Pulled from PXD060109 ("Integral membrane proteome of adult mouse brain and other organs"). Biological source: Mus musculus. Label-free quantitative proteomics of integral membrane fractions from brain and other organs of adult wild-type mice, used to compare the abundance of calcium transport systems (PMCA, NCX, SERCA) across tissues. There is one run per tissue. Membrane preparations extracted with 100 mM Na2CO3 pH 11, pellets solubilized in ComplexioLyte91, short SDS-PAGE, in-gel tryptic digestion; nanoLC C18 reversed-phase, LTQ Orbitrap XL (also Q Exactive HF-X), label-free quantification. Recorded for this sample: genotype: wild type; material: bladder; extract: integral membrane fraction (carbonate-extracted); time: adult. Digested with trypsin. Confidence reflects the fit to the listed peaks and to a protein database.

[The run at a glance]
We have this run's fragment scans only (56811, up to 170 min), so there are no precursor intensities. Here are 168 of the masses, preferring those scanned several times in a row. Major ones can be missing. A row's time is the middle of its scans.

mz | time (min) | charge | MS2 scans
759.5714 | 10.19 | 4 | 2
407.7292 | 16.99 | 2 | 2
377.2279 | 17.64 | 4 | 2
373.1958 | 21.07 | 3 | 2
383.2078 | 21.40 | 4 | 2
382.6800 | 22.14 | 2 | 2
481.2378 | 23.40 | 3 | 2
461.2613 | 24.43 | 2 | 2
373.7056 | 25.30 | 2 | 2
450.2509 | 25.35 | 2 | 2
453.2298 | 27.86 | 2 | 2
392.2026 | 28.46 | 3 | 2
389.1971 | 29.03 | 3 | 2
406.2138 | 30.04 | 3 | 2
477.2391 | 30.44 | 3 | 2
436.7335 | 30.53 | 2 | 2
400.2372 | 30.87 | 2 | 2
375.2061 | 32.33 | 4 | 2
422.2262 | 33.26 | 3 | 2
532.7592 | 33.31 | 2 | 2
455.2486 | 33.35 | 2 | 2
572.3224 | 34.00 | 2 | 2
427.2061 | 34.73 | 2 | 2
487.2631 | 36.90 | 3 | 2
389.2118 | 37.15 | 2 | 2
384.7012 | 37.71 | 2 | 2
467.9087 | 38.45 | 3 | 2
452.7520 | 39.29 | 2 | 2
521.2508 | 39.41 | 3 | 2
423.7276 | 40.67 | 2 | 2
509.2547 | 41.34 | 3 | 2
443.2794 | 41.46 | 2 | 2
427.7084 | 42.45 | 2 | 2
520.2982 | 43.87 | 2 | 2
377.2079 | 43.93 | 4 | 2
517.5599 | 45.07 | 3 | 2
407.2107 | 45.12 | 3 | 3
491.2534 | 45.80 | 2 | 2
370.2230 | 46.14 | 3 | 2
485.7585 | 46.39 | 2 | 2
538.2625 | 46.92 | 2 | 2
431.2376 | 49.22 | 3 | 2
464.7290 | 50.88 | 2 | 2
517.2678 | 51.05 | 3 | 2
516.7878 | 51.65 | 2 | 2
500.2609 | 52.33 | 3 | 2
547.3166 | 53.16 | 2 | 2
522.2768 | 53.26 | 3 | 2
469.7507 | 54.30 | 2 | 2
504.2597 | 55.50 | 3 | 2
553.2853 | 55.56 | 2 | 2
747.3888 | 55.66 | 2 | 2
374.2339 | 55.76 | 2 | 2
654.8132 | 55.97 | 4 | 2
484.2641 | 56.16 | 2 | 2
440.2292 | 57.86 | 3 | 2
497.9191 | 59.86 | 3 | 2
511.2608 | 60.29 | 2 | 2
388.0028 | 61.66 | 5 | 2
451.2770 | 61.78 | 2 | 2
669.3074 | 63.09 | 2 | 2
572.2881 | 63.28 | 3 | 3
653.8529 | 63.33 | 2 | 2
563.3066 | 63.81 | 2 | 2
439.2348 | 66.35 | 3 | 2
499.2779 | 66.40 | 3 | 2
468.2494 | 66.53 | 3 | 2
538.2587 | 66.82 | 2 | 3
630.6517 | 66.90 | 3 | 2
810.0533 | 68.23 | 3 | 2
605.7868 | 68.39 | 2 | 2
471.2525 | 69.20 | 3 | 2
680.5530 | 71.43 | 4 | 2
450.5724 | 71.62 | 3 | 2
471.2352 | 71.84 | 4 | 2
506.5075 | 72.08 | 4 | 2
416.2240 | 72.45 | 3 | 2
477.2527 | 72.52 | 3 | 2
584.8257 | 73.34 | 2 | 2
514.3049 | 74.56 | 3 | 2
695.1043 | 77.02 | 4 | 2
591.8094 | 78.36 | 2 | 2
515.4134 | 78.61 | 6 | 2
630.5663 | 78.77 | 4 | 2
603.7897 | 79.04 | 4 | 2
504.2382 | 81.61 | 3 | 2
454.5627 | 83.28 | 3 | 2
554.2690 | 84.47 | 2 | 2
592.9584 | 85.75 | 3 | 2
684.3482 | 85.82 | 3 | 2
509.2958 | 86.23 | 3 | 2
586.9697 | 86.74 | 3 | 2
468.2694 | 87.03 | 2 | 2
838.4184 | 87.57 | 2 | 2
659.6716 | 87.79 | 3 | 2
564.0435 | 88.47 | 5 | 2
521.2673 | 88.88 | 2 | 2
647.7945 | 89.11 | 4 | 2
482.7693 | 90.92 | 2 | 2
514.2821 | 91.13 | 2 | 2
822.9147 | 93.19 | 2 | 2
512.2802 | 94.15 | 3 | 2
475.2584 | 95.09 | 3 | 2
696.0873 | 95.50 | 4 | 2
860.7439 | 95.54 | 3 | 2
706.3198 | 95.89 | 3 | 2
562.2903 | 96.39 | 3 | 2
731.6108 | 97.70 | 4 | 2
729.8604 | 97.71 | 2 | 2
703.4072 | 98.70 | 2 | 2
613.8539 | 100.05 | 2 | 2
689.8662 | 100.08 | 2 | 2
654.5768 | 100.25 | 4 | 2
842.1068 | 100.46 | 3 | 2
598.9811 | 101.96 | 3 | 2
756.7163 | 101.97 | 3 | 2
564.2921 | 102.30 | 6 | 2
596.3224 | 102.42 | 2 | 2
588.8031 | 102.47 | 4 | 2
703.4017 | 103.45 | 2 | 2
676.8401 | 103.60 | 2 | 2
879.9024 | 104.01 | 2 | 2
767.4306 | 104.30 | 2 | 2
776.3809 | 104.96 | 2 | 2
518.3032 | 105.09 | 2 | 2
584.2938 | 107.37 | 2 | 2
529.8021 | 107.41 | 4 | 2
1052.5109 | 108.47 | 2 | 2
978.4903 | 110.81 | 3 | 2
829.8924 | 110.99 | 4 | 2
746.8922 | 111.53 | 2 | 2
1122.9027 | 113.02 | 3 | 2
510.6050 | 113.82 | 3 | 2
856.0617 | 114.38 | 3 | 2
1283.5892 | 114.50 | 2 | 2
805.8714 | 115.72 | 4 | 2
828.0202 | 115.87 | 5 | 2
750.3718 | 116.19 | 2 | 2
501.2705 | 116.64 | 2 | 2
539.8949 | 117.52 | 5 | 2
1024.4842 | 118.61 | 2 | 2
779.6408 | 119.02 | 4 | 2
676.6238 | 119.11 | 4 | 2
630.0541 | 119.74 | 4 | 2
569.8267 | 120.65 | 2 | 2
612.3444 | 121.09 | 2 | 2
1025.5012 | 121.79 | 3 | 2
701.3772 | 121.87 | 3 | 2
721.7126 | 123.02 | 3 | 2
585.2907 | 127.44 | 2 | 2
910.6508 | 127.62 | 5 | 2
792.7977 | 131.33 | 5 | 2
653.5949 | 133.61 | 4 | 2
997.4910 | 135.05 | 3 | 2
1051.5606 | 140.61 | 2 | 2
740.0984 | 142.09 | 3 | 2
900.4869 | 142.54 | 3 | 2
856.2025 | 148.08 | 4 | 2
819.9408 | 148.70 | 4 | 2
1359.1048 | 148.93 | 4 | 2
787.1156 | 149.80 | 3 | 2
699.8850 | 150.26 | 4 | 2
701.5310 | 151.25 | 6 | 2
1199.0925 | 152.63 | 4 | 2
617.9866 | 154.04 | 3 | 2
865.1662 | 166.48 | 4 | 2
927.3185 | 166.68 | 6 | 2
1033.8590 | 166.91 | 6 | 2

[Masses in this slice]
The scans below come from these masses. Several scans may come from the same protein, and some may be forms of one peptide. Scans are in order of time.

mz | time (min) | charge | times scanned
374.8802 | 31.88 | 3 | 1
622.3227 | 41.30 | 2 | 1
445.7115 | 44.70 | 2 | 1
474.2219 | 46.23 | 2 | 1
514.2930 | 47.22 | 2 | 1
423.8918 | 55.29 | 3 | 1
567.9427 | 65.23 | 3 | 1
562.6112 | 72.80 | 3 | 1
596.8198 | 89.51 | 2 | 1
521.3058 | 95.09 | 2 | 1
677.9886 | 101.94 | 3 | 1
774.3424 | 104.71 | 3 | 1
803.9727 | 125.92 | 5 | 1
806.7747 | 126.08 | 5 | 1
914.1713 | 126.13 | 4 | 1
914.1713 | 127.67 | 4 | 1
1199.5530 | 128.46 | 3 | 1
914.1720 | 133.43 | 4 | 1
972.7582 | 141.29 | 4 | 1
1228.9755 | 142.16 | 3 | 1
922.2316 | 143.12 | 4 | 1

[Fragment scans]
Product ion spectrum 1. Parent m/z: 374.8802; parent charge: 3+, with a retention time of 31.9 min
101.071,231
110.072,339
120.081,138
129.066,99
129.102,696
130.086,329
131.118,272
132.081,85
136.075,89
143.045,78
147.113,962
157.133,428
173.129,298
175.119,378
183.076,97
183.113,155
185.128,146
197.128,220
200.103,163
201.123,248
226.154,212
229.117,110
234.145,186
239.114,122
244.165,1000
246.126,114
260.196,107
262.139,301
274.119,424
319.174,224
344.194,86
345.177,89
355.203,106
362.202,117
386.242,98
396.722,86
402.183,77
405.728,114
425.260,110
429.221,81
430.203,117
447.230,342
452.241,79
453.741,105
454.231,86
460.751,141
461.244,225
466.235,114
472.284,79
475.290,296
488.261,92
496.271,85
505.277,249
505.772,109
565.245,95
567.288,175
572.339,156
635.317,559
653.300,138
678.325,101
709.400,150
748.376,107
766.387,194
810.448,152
Possible peptides:
1. LAQTHTNIPK 0.99
Explained peaks: 101.071 = Q immonium, 110.072 = H immonium, 129.102 = y1-H2O, 130.086 = y1-NH3, 147.113 = y1, 157.133 = a2, 185.128 = b2, 200.103 = AQ internal, 226.154 = y2-H2O, 239.114 = TH internal, 244.165 = y2, 355.203 = y6++, 396.722 = y7-H2O++, 405.728 = y7++, 460.751 = y8-H2O++, 461.244 = y8-NH3++, 496.271 = y9-H2O++, 505.277 = y9++, 572.339 = y5, 635.317 = b6-NH3, 709.400 = y6, 748.376 = b7-H2O, 766.387 = b7, 810.448 = y7

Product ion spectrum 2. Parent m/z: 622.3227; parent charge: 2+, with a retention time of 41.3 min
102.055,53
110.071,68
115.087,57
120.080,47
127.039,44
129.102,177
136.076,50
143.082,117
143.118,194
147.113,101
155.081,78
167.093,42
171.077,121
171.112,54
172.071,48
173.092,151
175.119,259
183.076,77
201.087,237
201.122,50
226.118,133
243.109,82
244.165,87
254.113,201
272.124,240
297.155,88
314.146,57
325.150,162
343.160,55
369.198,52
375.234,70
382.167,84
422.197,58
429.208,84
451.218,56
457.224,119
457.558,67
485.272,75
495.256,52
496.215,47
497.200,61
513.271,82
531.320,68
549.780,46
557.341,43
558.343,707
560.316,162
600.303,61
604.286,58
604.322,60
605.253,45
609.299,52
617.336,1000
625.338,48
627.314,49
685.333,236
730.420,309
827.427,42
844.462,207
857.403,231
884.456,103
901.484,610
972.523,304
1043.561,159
Possible peptides:
1. EAAAGNIGGQTVR 0.99
Explained peaks: 102.055 = a1, 115.087 = AA-CO internal, 143.082 = AA internal, 143.118 = IG-CO internal, 171.112 = IG internal, 172.071 = GN internal, 173.092 = a2, 175.119 = y1, 183.076 = b2-H2O, 201.087 = b2, 201.122 = TV internal, 243.109 = AGN internal, 254.113 = b3-H2O, 272.124 = b3, 314.146 = AAGN internal, 325.150 = b4-H2O, 343.160 = b4, 375.234 = y3, 382.167 = b5-H2O, 496.215 = b6-H2O, 497.200 = b6-NH3, 560.316 = y5, 609.299 = b7-H2O, 617.336 = y6, 627.314 = b7, 730.420 = y7, 844.462 = y8, 884.456 = y9-NH3, 901.484 = y9, 972.523 = y10, 1043.561 = y11

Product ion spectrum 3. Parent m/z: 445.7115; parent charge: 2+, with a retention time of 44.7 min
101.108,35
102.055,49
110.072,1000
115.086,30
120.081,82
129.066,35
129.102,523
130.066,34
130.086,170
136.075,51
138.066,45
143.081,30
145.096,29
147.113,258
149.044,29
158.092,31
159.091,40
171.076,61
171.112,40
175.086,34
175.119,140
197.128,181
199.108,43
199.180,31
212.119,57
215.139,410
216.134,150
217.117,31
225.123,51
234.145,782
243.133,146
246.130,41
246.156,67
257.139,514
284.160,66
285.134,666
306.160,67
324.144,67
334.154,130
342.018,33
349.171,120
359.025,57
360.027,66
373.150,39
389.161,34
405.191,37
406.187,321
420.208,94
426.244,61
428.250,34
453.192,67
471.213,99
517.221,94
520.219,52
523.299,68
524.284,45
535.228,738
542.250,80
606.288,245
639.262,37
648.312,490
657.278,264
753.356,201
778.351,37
Possible peptides:
1. HFWADSK 0.99
Explained peaks: 101.108 = K immonium, 110.072 = H immonium, 120.081 = F immonium, 129.102 = y1-H2O, 130.086 = y1-NH3, 147.113 = y1, 159.091 = W immonium, 216.134 = y2-H2O, 217.117 = y2-NH3, 234.145 = y2, 257.139 = a2, 285.134 = b2, 306.160 = FW-CO internal, 334.154 = FW internal, 349.171 = y3, 373.150 = WAD internal, 405.191 = FWA internal, 420.208 = y4, 471.213 = b3, 520.219 = FWAD internal, 542.250 = b4, 606.288 = y5, 639.262 = b5-H2O, 657.278 = b5, 753.356 = y6

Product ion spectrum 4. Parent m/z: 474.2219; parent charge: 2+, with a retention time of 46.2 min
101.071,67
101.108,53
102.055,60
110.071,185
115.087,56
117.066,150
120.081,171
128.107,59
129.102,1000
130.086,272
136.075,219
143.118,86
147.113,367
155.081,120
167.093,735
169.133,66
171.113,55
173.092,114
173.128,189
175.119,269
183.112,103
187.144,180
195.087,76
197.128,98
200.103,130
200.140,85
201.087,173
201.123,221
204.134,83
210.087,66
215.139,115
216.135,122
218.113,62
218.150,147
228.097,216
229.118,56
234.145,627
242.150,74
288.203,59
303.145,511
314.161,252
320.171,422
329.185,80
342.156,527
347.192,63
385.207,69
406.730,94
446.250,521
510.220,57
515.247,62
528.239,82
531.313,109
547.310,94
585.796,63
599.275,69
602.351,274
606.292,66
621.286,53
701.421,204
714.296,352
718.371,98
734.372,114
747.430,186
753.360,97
Against scan 3, this peptide measures about 57.02 Da heavier. Recurring here: scan 3's y1, y2, y5 and y6. Shifted by that mass: that scan's b2 to 342.156, b3 to 528.239, b4 to 599.275, b5 to 714.296.
Possible peptides:
1. H(cam)FWADSK 0.70
2. (cam)-HFWADSK 0.20
The site of the modification is ambiguous.
Explained peaks (best match): 101.108 = K immonium, 110.071 = H immonium, 120.081 = F immonium, 129.102 = y1-H2O, 130.086 = y1-NH3, 147.113 = y1, 167.093 = a1, 216.135 = y2-H2O, 234.145 = y2, 314.161 = a2, 342.156 = b2, 510.220 = b3-H2O, 528.239 = b3, 599.275 = b4, 606.292 = y5, 714.296 = b5, 753.360 = y6

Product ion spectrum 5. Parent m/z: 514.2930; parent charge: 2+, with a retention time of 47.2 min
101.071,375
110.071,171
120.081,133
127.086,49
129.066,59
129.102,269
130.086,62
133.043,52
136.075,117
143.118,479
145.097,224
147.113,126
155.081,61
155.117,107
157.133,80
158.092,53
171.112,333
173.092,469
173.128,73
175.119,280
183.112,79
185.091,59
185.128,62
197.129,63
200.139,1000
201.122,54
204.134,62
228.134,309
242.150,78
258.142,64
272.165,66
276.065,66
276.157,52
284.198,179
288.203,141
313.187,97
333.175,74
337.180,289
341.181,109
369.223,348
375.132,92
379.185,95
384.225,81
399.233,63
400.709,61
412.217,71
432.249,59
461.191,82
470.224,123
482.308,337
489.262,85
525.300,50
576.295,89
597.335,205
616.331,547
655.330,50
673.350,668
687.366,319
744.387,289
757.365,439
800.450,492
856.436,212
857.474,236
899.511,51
Possible peptides: unidentified

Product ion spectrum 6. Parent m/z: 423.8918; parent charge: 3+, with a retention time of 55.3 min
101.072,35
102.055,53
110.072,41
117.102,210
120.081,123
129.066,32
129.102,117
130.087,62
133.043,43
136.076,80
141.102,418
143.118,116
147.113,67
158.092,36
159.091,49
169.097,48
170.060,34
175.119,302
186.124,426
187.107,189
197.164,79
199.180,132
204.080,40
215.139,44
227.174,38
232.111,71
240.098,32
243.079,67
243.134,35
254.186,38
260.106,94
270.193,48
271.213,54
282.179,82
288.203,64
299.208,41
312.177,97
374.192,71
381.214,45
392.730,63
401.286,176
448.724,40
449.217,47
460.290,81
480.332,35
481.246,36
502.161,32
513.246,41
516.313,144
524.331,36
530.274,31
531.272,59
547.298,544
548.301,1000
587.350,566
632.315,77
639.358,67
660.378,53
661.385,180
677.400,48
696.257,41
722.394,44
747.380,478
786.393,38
Possible peptides:
1. ILEQM(ox)DVIHR 0.90
Explained peaks: 101.072 = Q immonium, 102.055 = E immonium, 110.072 = H immonium, 158.092 = y1-NH3, 175.119 = y1, 199.180 = a2, 227.174 = b2, 312.177 = y2, 448.724 = y7-H2O++, 449.217 = y7-NH3++, 513.246 = y8-H2O++, 524.331 = y4, 639.358 = y5, 722.394 = y6-CH4SO, 786.393 = y6

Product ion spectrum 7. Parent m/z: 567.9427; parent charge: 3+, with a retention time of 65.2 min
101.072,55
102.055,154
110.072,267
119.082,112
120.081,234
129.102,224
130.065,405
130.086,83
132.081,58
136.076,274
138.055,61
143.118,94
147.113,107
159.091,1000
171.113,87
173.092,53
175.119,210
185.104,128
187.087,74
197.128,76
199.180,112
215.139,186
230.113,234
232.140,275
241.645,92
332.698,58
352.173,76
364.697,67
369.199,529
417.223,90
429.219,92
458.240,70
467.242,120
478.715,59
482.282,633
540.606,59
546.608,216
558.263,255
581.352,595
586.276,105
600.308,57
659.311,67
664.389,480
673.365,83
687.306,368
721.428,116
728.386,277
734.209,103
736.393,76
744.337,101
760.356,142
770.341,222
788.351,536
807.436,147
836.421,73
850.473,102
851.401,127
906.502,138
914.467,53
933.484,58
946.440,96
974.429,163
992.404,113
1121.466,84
Possible peptides:
1. RNSAEETWM(ox)VIHGR 0.99
Explained peaks: 102.055 = E immonium, 110.072 = H immonium, 159.091 = W immonium, 175.119 = y1, 185.104 = y3++, 232.140 = y2, 241.645 = y4++, 332.698 = y6-CH4SO++, 352.173 = y3-NH3, 364.697 = y6++, 369.199 = y3, 429.219 = b4, 478.715 = b8-H2O++, 482.282 = y4, 546.608 = parent-CH4SO+++, 558.263 = b5, 581.352 = y5, 659.311 = a6, 664.389 = y6-CH4SO, 687.306 = b6, 728.386 = y6, 760.356 = a7, 770.341 = b7-H2O, 788.351 = b7, 850.473 = y7-CH4SO, 914.467 = y7, 946.440 = a8, 974.429 = b8, 1121.466 = b9

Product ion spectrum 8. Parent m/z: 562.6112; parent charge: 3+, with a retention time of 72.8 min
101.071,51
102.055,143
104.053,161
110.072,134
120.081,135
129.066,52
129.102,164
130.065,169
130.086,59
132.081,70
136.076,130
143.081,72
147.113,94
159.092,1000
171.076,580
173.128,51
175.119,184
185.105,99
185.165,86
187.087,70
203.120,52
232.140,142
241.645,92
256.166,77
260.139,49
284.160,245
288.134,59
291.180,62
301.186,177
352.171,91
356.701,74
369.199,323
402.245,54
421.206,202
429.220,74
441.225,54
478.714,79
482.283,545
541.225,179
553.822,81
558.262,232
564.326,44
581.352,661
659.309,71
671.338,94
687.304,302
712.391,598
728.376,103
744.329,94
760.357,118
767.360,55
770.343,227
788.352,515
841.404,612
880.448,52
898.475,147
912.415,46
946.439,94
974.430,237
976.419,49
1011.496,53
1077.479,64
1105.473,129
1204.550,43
Relative to scan 7, the neutral mass is about 15.99 Da lighter. Recurring here: that scan's b8, y1, y2, y3, y3++, y4, y4++ and y5. Shifted by that mass, divided by the ion's charge: that scan's b9 to 1105.473, y6 to 712.391, y6++ to 356.701, y7 to 898.475.
Possible peptides:
1. RNSAEETWMVIHGR 0.99
Explained peaks: 102.055 = E immonium, 104.053 = M immonium, 110.072 = H immonium, 159.092 = W immonium, 175.119 = y1, 185.105 = y3++, 232.140 = y2, 241.645 = y4++, 260.139 = TW-CO internal, 288.134 = TW internal, 291.180 = y5++, 352.171 = y3-NH3, 356.701 = y6++, 369.199 = y3, 429.220 = b4, 441.225 = y7-NH3++, 478.714 = b8-H2O++, 482.283 = y4, 558.262 = b5, 564.326 = y5-NH3, 581.352 = y5, 659.309 = a6, 687.304 = b6, 712.391 = y6, 760.357 = a7, 770.343 = b7-H2O, 788.352 = b7, 898.475 = y7, 946.439 = a8, 974.430 = b8, 1077.479 = a9, 1105.473 = b9, 1204.550 = b10

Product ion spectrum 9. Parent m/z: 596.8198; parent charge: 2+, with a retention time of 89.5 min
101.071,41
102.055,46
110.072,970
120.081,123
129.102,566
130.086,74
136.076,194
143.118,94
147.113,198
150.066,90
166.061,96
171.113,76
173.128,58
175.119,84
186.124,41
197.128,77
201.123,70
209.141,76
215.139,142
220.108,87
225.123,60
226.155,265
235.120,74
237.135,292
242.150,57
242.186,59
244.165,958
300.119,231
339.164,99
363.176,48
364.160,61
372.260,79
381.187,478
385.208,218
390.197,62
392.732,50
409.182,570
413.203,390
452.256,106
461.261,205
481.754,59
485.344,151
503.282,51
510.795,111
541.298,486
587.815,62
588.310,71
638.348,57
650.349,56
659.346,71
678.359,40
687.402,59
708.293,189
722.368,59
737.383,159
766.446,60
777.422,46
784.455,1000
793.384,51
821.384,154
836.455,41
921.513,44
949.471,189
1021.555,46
Possible peptides:
1. GDVHPSDLKPK 0.99
Explained peaks: 110.072 = H immonium, 129.102 = y1-H2O, 130.086 = y1-NH3, 147.113 = y1, 209.141 = VH-CO internal, 226.155 = y2-H2O, 235.120 = HP internal, 237.135 = VH internal, 242.186 = LK internal, 244.165 = y2, 300.119 = PSD internal, 372.260 = y3, 381.187 = a4, 392.732 = y7++, 409.182 = b4, 413.203 = PSDL internal, 452.256 = y8-H2O++, 461.261 = y8++, 485.344 = y4, 510.795 = y9++, 541.298 = PSDLK internal, 587.815 = parent-H2O++, 588.310 = parent-NH3++, 638.348 = PSDLKP internal, 687.402 = y6, 708.293 = b7, 766.446 = y7-H2O, 784.455 = y7, 793.384 = a8, 821.384 = b8, 921.513 = y8, 949.471 = b9

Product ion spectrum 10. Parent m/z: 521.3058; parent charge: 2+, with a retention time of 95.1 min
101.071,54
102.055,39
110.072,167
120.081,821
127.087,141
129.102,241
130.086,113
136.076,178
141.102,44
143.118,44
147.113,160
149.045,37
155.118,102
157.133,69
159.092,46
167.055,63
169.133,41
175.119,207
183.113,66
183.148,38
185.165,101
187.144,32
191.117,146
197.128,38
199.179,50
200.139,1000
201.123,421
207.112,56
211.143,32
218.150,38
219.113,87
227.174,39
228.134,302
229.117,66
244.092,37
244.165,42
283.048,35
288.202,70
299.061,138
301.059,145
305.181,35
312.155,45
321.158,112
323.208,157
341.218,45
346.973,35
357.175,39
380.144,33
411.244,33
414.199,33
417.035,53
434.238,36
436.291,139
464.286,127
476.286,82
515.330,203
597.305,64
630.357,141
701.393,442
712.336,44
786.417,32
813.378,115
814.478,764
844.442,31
Possible peptides:
1. (cam)-GLLADNLIR 0.75
Explained peaks: 175.119 = y1, 199.179 = LL-CO internal, 200.139 = a2, 227.174 = LL internal, 228.134 = b2, 288.202 = y2, 323.208 = b3-H2O, 341.218 = b3, 414.199 = LADN internal, 464.286 = y8++, 515.330 = y4, 630.357 = y5, 701.393 = y6, 814.478 = y7

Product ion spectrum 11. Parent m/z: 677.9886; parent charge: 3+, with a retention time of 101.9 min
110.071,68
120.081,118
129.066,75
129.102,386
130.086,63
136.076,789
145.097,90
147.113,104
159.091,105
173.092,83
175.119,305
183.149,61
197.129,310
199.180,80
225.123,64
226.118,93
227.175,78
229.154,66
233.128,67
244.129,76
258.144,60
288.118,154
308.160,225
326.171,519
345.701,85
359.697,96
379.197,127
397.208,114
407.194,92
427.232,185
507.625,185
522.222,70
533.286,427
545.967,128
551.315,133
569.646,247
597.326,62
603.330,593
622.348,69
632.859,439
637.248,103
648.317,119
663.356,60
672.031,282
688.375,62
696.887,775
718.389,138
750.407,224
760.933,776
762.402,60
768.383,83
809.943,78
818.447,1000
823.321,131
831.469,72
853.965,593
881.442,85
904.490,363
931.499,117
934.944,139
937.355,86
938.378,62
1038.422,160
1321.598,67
Possible peptides: no peptide assigned

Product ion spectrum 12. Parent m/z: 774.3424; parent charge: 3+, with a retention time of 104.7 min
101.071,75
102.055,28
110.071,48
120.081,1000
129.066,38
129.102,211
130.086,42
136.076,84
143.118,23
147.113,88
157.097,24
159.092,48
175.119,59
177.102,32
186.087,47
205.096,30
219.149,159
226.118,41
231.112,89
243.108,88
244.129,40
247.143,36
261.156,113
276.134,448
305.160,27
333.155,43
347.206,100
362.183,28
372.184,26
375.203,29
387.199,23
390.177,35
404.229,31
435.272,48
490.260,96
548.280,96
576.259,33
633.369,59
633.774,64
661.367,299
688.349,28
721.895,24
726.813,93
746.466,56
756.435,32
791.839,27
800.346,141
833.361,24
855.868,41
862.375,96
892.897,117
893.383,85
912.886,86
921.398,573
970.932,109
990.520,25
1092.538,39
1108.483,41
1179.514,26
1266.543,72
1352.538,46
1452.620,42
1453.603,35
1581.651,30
Possible peptides:
1. AGFVGGQFWSAYM(cam)PC(cam)DTQNK 0.25
Explained peaks: 101.071 = a2, 120.081 = F immonium, 129.066 = b2, 129.102 = y1-H2O, 130.086 = y1-NH3, 136.076 = Y immonium, 147.113 = y1, 157.097 = VG internal, 159.092 = W immonium, 177.102 = GF-CO internal, 186.087 = GQ internal, 205.096 = GF internal, 219.149 = FV-CO internal, 243.108 = QN internal, 244.129 = y2-NH3, 247.143 = FV internal, 261.156 = y2, 276.134 = b3, 333.155 = GQF internal, 347.206 = a4, 372.184 = y3-NH3, 375.203 = b4, 390.177 = GGQF internal, 490.260 = y4, 862.375 = y7

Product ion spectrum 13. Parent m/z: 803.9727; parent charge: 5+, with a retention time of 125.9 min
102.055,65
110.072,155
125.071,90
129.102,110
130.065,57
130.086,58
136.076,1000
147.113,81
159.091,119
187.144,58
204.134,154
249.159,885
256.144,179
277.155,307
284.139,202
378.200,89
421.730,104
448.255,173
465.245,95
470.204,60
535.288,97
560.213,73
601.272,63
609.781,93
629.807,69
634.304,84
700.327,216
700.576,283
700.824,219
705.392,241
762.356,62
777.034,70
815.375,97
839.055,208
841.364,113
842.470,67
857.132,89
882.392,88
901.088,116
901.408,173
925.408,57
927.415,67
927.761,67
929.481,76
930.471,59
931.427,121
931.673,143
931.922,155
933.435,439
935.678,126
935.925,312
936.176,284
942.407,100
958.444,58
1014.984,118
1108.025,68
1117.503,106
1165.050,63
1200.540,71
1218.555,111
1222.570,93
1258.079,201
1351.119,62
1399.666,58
Possible peptides:
1. YLTLTHNC(cam)NTPWADNWLVDRGDDEAESHGLSPFGK 0.99
Explained peaks: 102.055 = E immonium, 110.072 = H immonium, 129.102 = y1-H2O, 130.086 = y1-NH3, 136.076 = Y immonium, 147.113 = y1, 159.091 = W immonium, 204.134 = y2, 249.159 = a2, 256.144 = PW-CO internal, 277.155 = b2, 284.139 = PW internal, 378.200 = b3, 421.730 = y8++, 448.255 = y4, 465.245 = y9++, 470.204 = PWAD internal, 535.288 = y5, 601.272 = b10-NH3++, 609.781 = b10++, 629.807 = y12++, 705.392 = y7, 777.034 = y21+++, 815.375 = y22+++, 839.055 = y23+++, 901.088 = y24+++, 901.408 = b15++, 929.481 = y9, 933.435 = y25+++, 958.444 = y18++, 1014.984 = y19++, 1108.025 = y20++, 1117.503 = b9, 1165.050 = y21++, 1200.540 = b10-H2O, 1218.555 = b10, 1222.570 = y22++, 1258.079 = y23++, 1351.119 = y24++

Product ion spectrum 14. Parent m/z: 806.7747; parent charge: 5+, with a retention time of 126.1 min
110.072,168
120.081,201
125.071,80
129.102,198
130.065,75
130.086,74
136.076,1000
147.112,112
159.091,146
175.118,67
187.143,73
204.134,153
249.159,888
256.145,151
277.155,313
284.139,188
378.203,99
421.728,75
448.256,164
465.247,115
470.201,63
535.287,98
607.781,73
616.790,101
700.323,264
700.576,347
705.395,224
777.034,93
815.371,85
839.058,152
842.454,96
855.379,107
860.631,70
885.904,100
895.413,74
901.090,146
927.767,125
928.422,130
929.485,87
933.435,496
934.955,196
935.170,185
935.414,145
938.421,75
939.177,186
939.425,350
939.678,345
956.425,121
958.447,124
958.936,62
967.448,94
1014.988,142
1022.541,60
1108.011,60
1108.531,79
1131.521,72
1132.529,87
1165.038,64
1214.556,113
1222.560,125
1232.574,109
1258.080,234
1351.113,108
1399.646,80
Relative to scan 13, the neutral mass is about 14.01 Da heavier. Recurring here: scan 13's y21+++, y22++, y22+++, y23++, y23+++, y24++, y24+++ and y25+++. Moved by the same mass, divided by the ion's charge: that scan's b9 to 1131.521, b10 to 1232.574, b10++ to 616.790.
Possible peptides:
1. YLTLTHNC(pam)NTPWADNWLVDRGDDEAESHGLSPFGK 0.65
Explained peaks: 110.072 = H immonium, 120.081 = F immonium, 129.102 = y1-H2O, 130.086 = y1-NH3, 136.076 = Y immonium, 147.112 = y1, 159.091 = W immonium, 204.134 = y2, 249.159 = a2, 256.145 = PW-CO internal, 277.155 = b2, 284.139 = PW internal, 378.203 = b3, 421.728 = y8++, 448.256 = y4, 465.247 = y9++, 470.201 = PWAD internal, 535.287 = y5, 607.781 = b10-H2O++, 616.790 = b10++, 705.395 = y7, 777.034 = y21+++, 815.371 = y22+++, 839.058 = y23+++, 842.454 = y8, 901.090 = y24+++, 929.485 = y9, 933.435 = y25+++, 958.447 = y18++, 1014.988 = y19++, 1108.011 = y20++, 1131.521 = b9, 1132.529 = b9 isotope, 1165.038 = b19++, 1214.556 = b10-H2O, 1222.560 = y22++, 1232.574 = b10, 1258.080 = y23++, 1351.113 = y24++, 1399.646 = y25++

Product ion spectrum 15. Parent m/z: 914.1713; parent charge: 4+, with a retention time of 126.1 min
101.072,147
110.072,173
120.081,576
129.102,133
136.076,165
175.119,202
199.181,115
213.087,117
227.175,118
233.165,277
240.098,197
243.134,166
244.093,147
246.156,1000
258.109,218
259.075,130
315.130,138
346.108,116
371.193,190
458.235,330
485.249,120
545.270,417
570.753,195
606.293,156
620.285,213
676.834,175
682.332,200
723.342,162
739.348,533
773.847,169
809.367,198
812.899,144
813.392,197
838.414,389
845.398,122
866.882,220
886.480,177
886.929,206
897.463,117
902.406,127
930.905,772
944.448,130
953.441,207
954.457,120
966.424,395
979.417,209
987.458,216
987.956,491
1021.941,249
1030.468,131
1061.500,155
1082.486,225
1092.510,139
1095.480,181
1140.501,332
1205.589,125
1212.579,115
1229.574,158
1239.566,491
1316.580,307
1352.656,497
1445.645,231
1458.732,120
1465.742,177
Possible peptides:
1. FLSEH(cam)PGGEEVLLEQAGADATESFEDVGHSPDAR 0.35
2. FLSEHPGGE(cam)EVLLEQAGADATESFEDVGHSPDAR 0.10
3. FLSEHPGGEE(cam)VLLEQAGADATESFEDVGHSPDAR 0.10
4. FLSE(cam)HPGGEEVLLEQAGADATESFEDVGHSPDAR 0.10
The site of the modification is ambiguous.
Explained peaks (best match): 101.072 = Q immonium, 110.072 = H immonium, 120.081 = F immonium, 175.119 = y1, 199.181 = LL-CO internal, 213.087 = PD internal, 227.175 = LL internal, 233.165 = a2, 240.098 = EQ-H2O internal, 243.134 = LE internal, 244.093 = GGE internal, 246.156 = y2, 258.109 = EQ internal, 315.130 = AGAD internal, 371.193 = LEQ internal, 458.235 = y4, 545.270 = y5, 570.753 = b10++, 620.285 = b11++, 676.834 = b12++, 682.332 = y6, 739.348 = y7, 773.847 = y14++, 809.367 = y15++, 838.414 = y8, 866.882 = y16++, 902.406 = y17++, 930.905 = y18++, 953.441 = y9, 966.424 = y19++, 1021.941 = y20-NH3++, 1030.468 = y20++, 1082.486 = y10, 1140.501 = b10, 1229.574 = y11, 1239.566 = b11, 1316.580 = y12, 1352.656 = b12, 1445.645 = y13, 1465.742 = b13

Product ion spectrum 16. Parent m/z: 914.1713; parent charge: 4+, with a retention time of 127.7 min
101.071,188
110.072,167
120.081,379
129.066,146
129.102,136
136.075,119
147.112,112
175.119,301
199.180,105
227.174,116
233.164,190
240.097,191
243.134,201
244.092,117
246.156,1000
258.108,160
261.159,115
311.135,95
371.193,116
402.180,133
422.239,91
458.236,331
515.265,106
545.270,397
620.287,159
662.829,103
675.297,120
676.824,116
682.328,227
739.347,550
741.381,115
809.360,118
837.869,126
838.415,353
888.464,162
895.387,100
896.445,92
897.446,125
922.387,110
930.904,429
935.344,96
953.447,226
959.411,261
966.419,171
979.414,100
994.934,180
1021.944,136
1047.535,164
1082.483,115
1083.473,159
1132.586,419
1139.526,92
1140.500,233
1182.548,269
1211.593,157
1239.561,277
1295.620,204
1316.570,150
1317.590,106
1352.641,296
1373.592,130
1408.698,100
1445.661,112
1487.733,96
Possible peptides:
1. FLSEH(cam)PGGEEVLLEQAGADATESFEDVGHSPDAR 0.25
2. FLSEHPGGEEVLLEQAGAD(cam)ATESFEDVGHSPDAR 0.10
3. FLSEHPGGEEVLLEQAGADATE(cam)SFEDVGHSPDAR 0.10
4. FLSEHPGGE(cam)EVLLEQAGADATESFEDVGHSPDAR 0.10
The site of the modification is ambiguous.
Explained peaks (best match): 101.071 = Q immonium, 110.072 = H immonium, 120.081 = F immonium, 129.066 = AG internal, 175.119 = y1, 199.180 = LL-CO internal, 227.174 = LL internal, 233.164 = a2, 240.097 = EQ-H2O internal, 243.134 = LE internal, 244.092 = GGE internal, 246.156 = y2, 258.108 = EQ internal, 261.159 = b2, 371.193 = LEQ internal, 458.236 = y4, 545.270 = y5, 620.287 = b11++, 676.824 = b12++, 682.328 = y6, 739.347 = y7, 809.360 = y15++, 838.415 = y8, 897.446 = b16++, 922.387 = y18-NH3++, 930.904 = y18++, 953.447 = y9, 966.419 = y19++, 1021.944 = y20-NH3++, 1082.483 = y10, 1140.500 = b10, 1239.561 = b11, 1316.570 = y12, 1352.641 = b12

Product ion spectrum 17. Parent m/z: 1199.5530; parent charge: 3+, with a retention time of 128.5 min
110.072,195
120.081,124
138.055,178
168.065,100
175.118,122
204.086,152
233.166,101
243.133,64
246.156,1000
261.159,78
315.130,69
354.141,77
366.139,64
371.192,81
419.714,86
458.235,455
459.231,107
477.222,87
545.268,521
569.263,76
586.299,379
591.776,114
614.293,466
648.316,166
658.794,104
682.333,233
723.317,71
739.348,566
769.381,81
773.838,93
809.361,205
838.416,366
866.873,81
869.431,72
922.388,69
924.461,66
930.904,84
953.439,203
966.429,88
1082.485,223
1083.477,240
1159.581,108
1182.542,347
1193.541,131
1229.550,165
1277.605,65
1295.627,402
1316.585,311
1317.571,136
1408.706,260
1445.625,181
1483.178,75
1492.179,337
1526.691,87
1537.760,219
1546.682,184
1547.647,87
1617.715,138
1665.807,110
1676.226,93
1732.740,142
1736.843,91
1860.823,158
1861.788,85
Possible peptides:
1. FLSEHPGGEEVLLEQAGADATESFEDVGHSPDAR 0.99
Explained peaks: 110.072 = H immonium, 120.081 = F immonium, 175.118 = y1, 233.166 = a2, 243.133 = LE internal, 246.156 = y2, 261.159 = b2, 315.130 = AGAD internal, 354.141 = SEH internal, 371.192 = LEQ internal, 419.714 = y8++, 458.235 = y4, 477.222 = y9++, 545.268 = y5, 586.299 = a5, 591.776 = b11++, 614.293 = b5, 648.316 = b12++, 658.794 = y12++, 682.333 = y6, 723.317 = y13++, 739.348 = y7, 769.381 = b14++, 773.838 = y14++, 809.361 = y15++, 838.416 = y8, 866.873 = y16++, 922.388 = y18-NH3++, 930.904 = y18++, 953.439 = y9, 966.429 = y19++, 1082.485 = y10, 1083.477 = b10, 1182.542 = b11, 1193.541 = parent-H2O+++, 1229.550 = y11, 1277.605 = b12-H2O, 1295.627 = b12, 1316.585 = y12, 1408.706 = b13, 1445.625 = y13, 1483.178 = y29-H2O++, 1492.179 = y29++, 1526.691 = b29++, 1537.760 = b14, 1546.682 = y14, 1617.715 = y15, 1665.807 = b15, 1732.740 = y16, 1736.843 = b16

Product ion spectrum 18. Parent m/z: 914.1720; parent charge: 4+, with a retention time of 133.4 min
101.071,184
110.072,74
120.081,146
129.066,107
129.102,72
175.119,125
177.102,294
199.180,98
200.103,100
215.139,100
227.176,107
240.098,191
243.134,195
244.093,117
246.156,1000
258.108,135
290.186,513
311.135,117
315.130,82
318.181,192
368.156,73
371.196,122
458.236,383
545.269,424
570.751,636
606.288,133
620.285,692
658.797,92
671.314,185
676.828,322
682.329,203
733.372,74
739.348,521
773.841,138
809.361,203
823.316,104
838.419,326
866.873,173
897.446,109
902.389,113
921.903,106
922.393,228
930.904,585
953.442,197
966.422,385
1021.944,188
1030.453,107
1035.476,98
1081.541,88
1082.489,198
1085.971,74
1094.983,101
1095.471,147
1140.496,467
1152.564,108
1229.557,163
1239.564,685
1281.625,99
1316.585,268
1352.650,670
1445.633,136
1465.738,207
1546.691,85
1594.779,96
Possible peptides:
1. (cam)-FLSEHPGGEEVLLEQAGADATESFEDVGHSPDAR 0.40
2. FLSEH(cam)PGGEEVLLEQAGADATESFEDVGHSPDAR 0.10
The site of the modification is ambiguous.
Explained peaks (best match): 101.071 = Q immonium, 110.072 = H immonium, 120.081 = F immonium, 129.066 = AG internal, 175.119 = y1, 177.102 = a1, 199.180 = LL-CO internal, 200.103 = QA internal, 215.139 = LE-CO internal, 227.176 = LL internal, 240.098 = EQ-H2O internal, 243.134 = LE internal, 244.093 = GGE internal, 246.156 = y2, 258.108 = EQ internal, 290.186 = a2, 315.130 = AGAD internal, 318.181 = b2, 458.236 = y4, 545.269 = y5, 570.751 = b10++, 620.285 = b11++, 658.797 = y12++, 671.314 = b5, 676.828 = b12++, 682.329 = y6, 733.372 = b13++, 739.348 = y7, 773.841 = y14++, 809.361 = y15++, 838.419 = y8, 866.873 = y16++, 897.446 = b16++, 902.389 = y17++, 921.903 = y18-H2O++, 922.393 = y18-NH3++, 930.904 = y18++, 953.442 = y9, 966.422 = y19++, 1021.944 = y20-NH3++, 1030.453 = y20++, 1082.489 = y10, 1085.971 = y21-H2O++, 1094.983 = y21++, 1140.496 = b10, 1229.557 = y11, 1239.564 = b11, 1316.585 = y12, 1352.650 = b12, 1445.633 = y13, 1465.738 = b13, 1546.691 = y14, 1594.779 = b14

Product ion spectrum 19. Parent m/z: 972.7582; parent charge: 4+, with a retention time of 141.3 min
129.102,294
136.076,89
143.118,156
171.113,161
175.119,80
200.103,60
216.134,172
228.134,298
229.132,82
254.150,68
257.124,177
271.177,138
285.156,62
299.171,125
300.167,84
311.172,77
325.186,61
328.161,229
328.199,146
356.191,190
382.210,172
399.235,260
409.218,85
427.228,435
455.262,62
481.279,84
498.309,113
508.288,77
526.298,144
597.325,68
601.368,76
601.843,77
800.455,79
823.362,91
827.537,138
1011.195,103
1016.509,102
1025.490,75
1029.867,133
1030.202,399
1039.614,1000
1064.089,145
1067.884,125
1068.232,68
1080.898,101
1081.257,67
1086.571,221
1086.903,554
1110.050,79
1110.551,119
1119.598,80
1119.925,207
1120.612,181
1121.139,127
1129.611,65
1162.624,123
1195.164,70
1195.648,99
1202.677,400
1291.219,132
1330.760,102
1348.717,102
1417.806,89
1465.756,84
Possible peptides: none found

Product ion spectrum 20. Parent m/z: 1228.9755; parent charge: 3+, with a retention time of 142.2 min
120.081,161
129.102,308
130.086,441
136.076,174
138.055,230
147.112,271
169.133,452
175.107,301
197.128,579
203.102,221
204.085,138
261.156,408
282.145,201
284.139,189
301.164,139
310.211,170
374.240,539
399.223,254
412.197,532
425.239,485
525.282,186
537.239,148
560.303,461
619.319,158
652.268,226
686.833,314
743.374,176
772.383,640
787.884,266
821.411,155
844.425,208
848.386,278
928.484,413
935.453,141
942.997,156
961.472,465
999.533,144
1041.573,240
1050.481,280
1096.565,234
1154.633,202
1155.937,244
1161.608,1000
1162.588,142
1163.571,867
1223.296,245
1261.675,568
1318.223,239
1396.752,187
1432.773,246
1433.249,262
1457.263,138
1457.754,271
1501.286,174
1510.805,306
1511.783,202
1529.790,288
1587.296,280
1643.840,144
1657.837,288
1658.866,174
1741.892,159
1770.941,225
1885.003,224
Possible peptides:
1. TTPVIDGHNDLPWQLLNLFNNQLLRPDADLNK 0.99
Explained peaks: 120.081 = F immonium, 129.102 = y1-H2O, 130.086 = y1-NH3, 147.112 = y1, 169.133 = PV-CO internal, 175.107 = a2, 197.128 = PV internal, 203.102 = b2, 261.156 = y2, 282.145 = b3-H2O, 284.139 = PW internal, 310.211 = PVI internal, 374.240 = y3, 399.223 = b4, 412.197 = PWQ internal, 425.239 = PVID internal, 525.282 = LPWQ internal, 560.303 = y5, 619.319 = PVIDGH internal, 772.383 = y7, 787.884 = b14++, 821.411 = b8, 844.425 = b15++, 928.484 = y8, 935.453 = b9, 942.997 = y16++, 999.533 = y17++, 1041.573 = y9, 1050.481 = b10, 1154.633 = y10, 1161.608 = y30+++, 1163.571 = b11, 1223.296 = parent-NH3+++, 1261.675 = y21++, 1318.223 = y22++, 1396.752 = y12, 1432.773 = y24++, 1457.263 = b25++, 1457.754 = b25++ isotope, 1501.286 = y25++, 1510.805 = y13, 1529.790 = y26++, 1587.296 = y27++, 1643.840 = y28++, 1657.837 = y14, 1741.892 = y30++, 1770.941 = y15, 1885.003 = y16

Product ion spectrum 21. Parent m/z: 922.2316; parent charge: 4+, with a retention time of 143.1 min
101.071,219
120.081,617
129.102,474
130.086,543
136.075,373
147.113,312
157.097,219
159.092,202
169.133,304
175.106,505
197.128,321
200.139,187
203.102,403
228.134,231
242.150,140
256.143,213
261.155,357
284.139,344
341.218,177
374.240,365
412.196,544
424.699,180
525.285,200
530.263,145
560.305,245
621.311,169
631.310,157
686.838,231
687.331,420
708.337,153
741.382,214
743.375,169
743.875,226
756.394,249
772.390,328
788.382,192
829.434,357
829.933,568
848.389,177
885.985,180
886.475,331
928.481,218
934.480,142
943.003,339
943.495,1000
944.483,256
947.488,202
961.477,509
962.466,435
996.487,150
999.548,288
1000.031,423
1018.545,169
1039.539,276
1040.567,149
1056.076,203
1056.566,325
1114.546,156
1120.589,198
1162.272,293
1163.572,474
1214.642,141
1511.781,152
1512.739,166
Possible peptides:
1. TTPVIDGHNDLPWQLLNLFNN(deam)QLLRPDADLNK 0.40
2. TTPVIDGHNDLPWQLLNLFN(deam)NQLLRPDADLNK 0.30
3. TTPVIDGHNDLPWQLLNLFNNQ(deam)LLRPDADLNK 0.15
The site of the modification is ambiguous.
Explained peaks (best match): 101.071 = Q immonium, 120.081 = F immonium, 129.102 = y1-H2O, 130.086 = y1-NH3, 147.113 = y1, 159.092 = W immonium, 169.133 = PV-CO internal, 175.106 = a2, 197.128 = PV internal, 200.139 = LN-CO internal, 203.102 = b2, 228.134 = LN internal, 242.150 = QL internal, 256.143 = PW-CO internal, 261.155 = y2, 284.139 = PW internal, 341.218 = LLN internal, 374.240 = y3, 412.196 = PWQ internal, 525.285 = LPWQ internal, 560.305 = y5, 756.394 = y13++, 772.390 = y7, 829.933 = y14++, 886.475 = y15++, 928.481 = y8, 934.480 = y16-H2O++, 943.495 = y16++, 1000.031 = y17++, 1056.566 = y18++, 1120.589 = y19++, 1163.572 = b11, 1511.781 = y13

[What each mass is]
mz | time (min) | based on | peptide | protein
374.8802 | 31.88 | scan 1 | LAQTHTNIPK | Dpep1
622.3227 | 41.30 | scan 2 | EAAAGNIGGQTVR | Cad
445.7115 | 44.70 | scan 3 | HFWADSK | Cyb5b
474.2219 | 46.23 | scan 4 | H(cam)FWADSK (site uncertain) | Cyb5b
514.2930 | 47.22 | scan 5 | unknown | -
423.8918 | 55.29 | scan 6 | ILEQM(ox)DVIHR | Dpep1
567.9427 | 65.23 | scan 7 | RNSAEETWM(ox)VIHGR | Cyb5b
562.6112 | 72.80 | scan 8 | RNSAEETWMVIHGR | Cyb5b
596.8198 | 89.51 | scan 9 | GDVHPSDLKPK | Cyb5b
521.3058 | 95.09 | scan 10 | (cam)-GLLADNLIR (uncertain) | Dpep1, if the peptide is right
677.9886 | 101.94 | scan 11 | unknown | -
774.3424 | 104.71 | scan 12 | AGFVGGQFWSAYM(cam)PC(cam)DTQNK (only a guess) | Dpep1, if the peptide is right
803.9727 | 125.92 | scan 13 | YLTLTHNC(cam)NTPWADNWLVDRGDDEAESHGLSPFGK | Dpep1
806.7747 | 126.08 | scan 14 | YLTLTHNC(pam)NTPWADNWLVDRGDDEAESHGLSPFGK (uncertain) | Dpep1, if the peptide is right
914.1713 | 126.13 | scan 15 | FLSEH(cam)PGGEEVLLEQAGADATESFEDVGHSPDAR (only a guess) | Cyb5b, if the peptide is right
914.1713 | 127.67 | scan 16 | FLSEH(cam)PGGEEVLLEQAGADATESFEDVGHSPDAR (only a guess) | Cyb5b, if the peptide is right
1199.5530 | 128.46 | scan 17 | FLSEHPGGEEVLLEQAGADATESFEDVGHSPDAR | Cyb5b
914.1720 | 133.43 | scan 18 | (cam)-FLSEHPGGEEVLLEQAGADATESFEDVGHSPDAR (only a guess) | Cyb5b, if the peptide is right
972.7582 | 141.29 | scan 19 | unknown | -
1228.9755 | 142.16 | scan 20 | TTPVIDGHNDLPWQLLNLFNNQLLRPDADLNK | Dpep1
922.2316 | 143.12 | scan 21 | TTPVIDGHNDLPWQLLNLFNN(deam)QLLRPDADLNK (site uncertain) | Dpep1

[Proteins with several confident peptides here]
- Scans 1, 6, 13, 20 and 21: 4 peptides of Dipeptidase 1 (Dpep1, P31428). These scans cover residues 29-70, 98-107 and 163-197 of its 410 residues. Scans 10, 12 and 14 may belong here too.
- Scans 3, 4, 7, 8, 9 and 17: 4 peptides of Cytochrome b5 type B (Cyb5b, Q9CQX2). These scans cover residues 31-44, 51-84, 93-103 and 138-144 of its 146 residues. Scans 15, 16 and 18 may belong here too.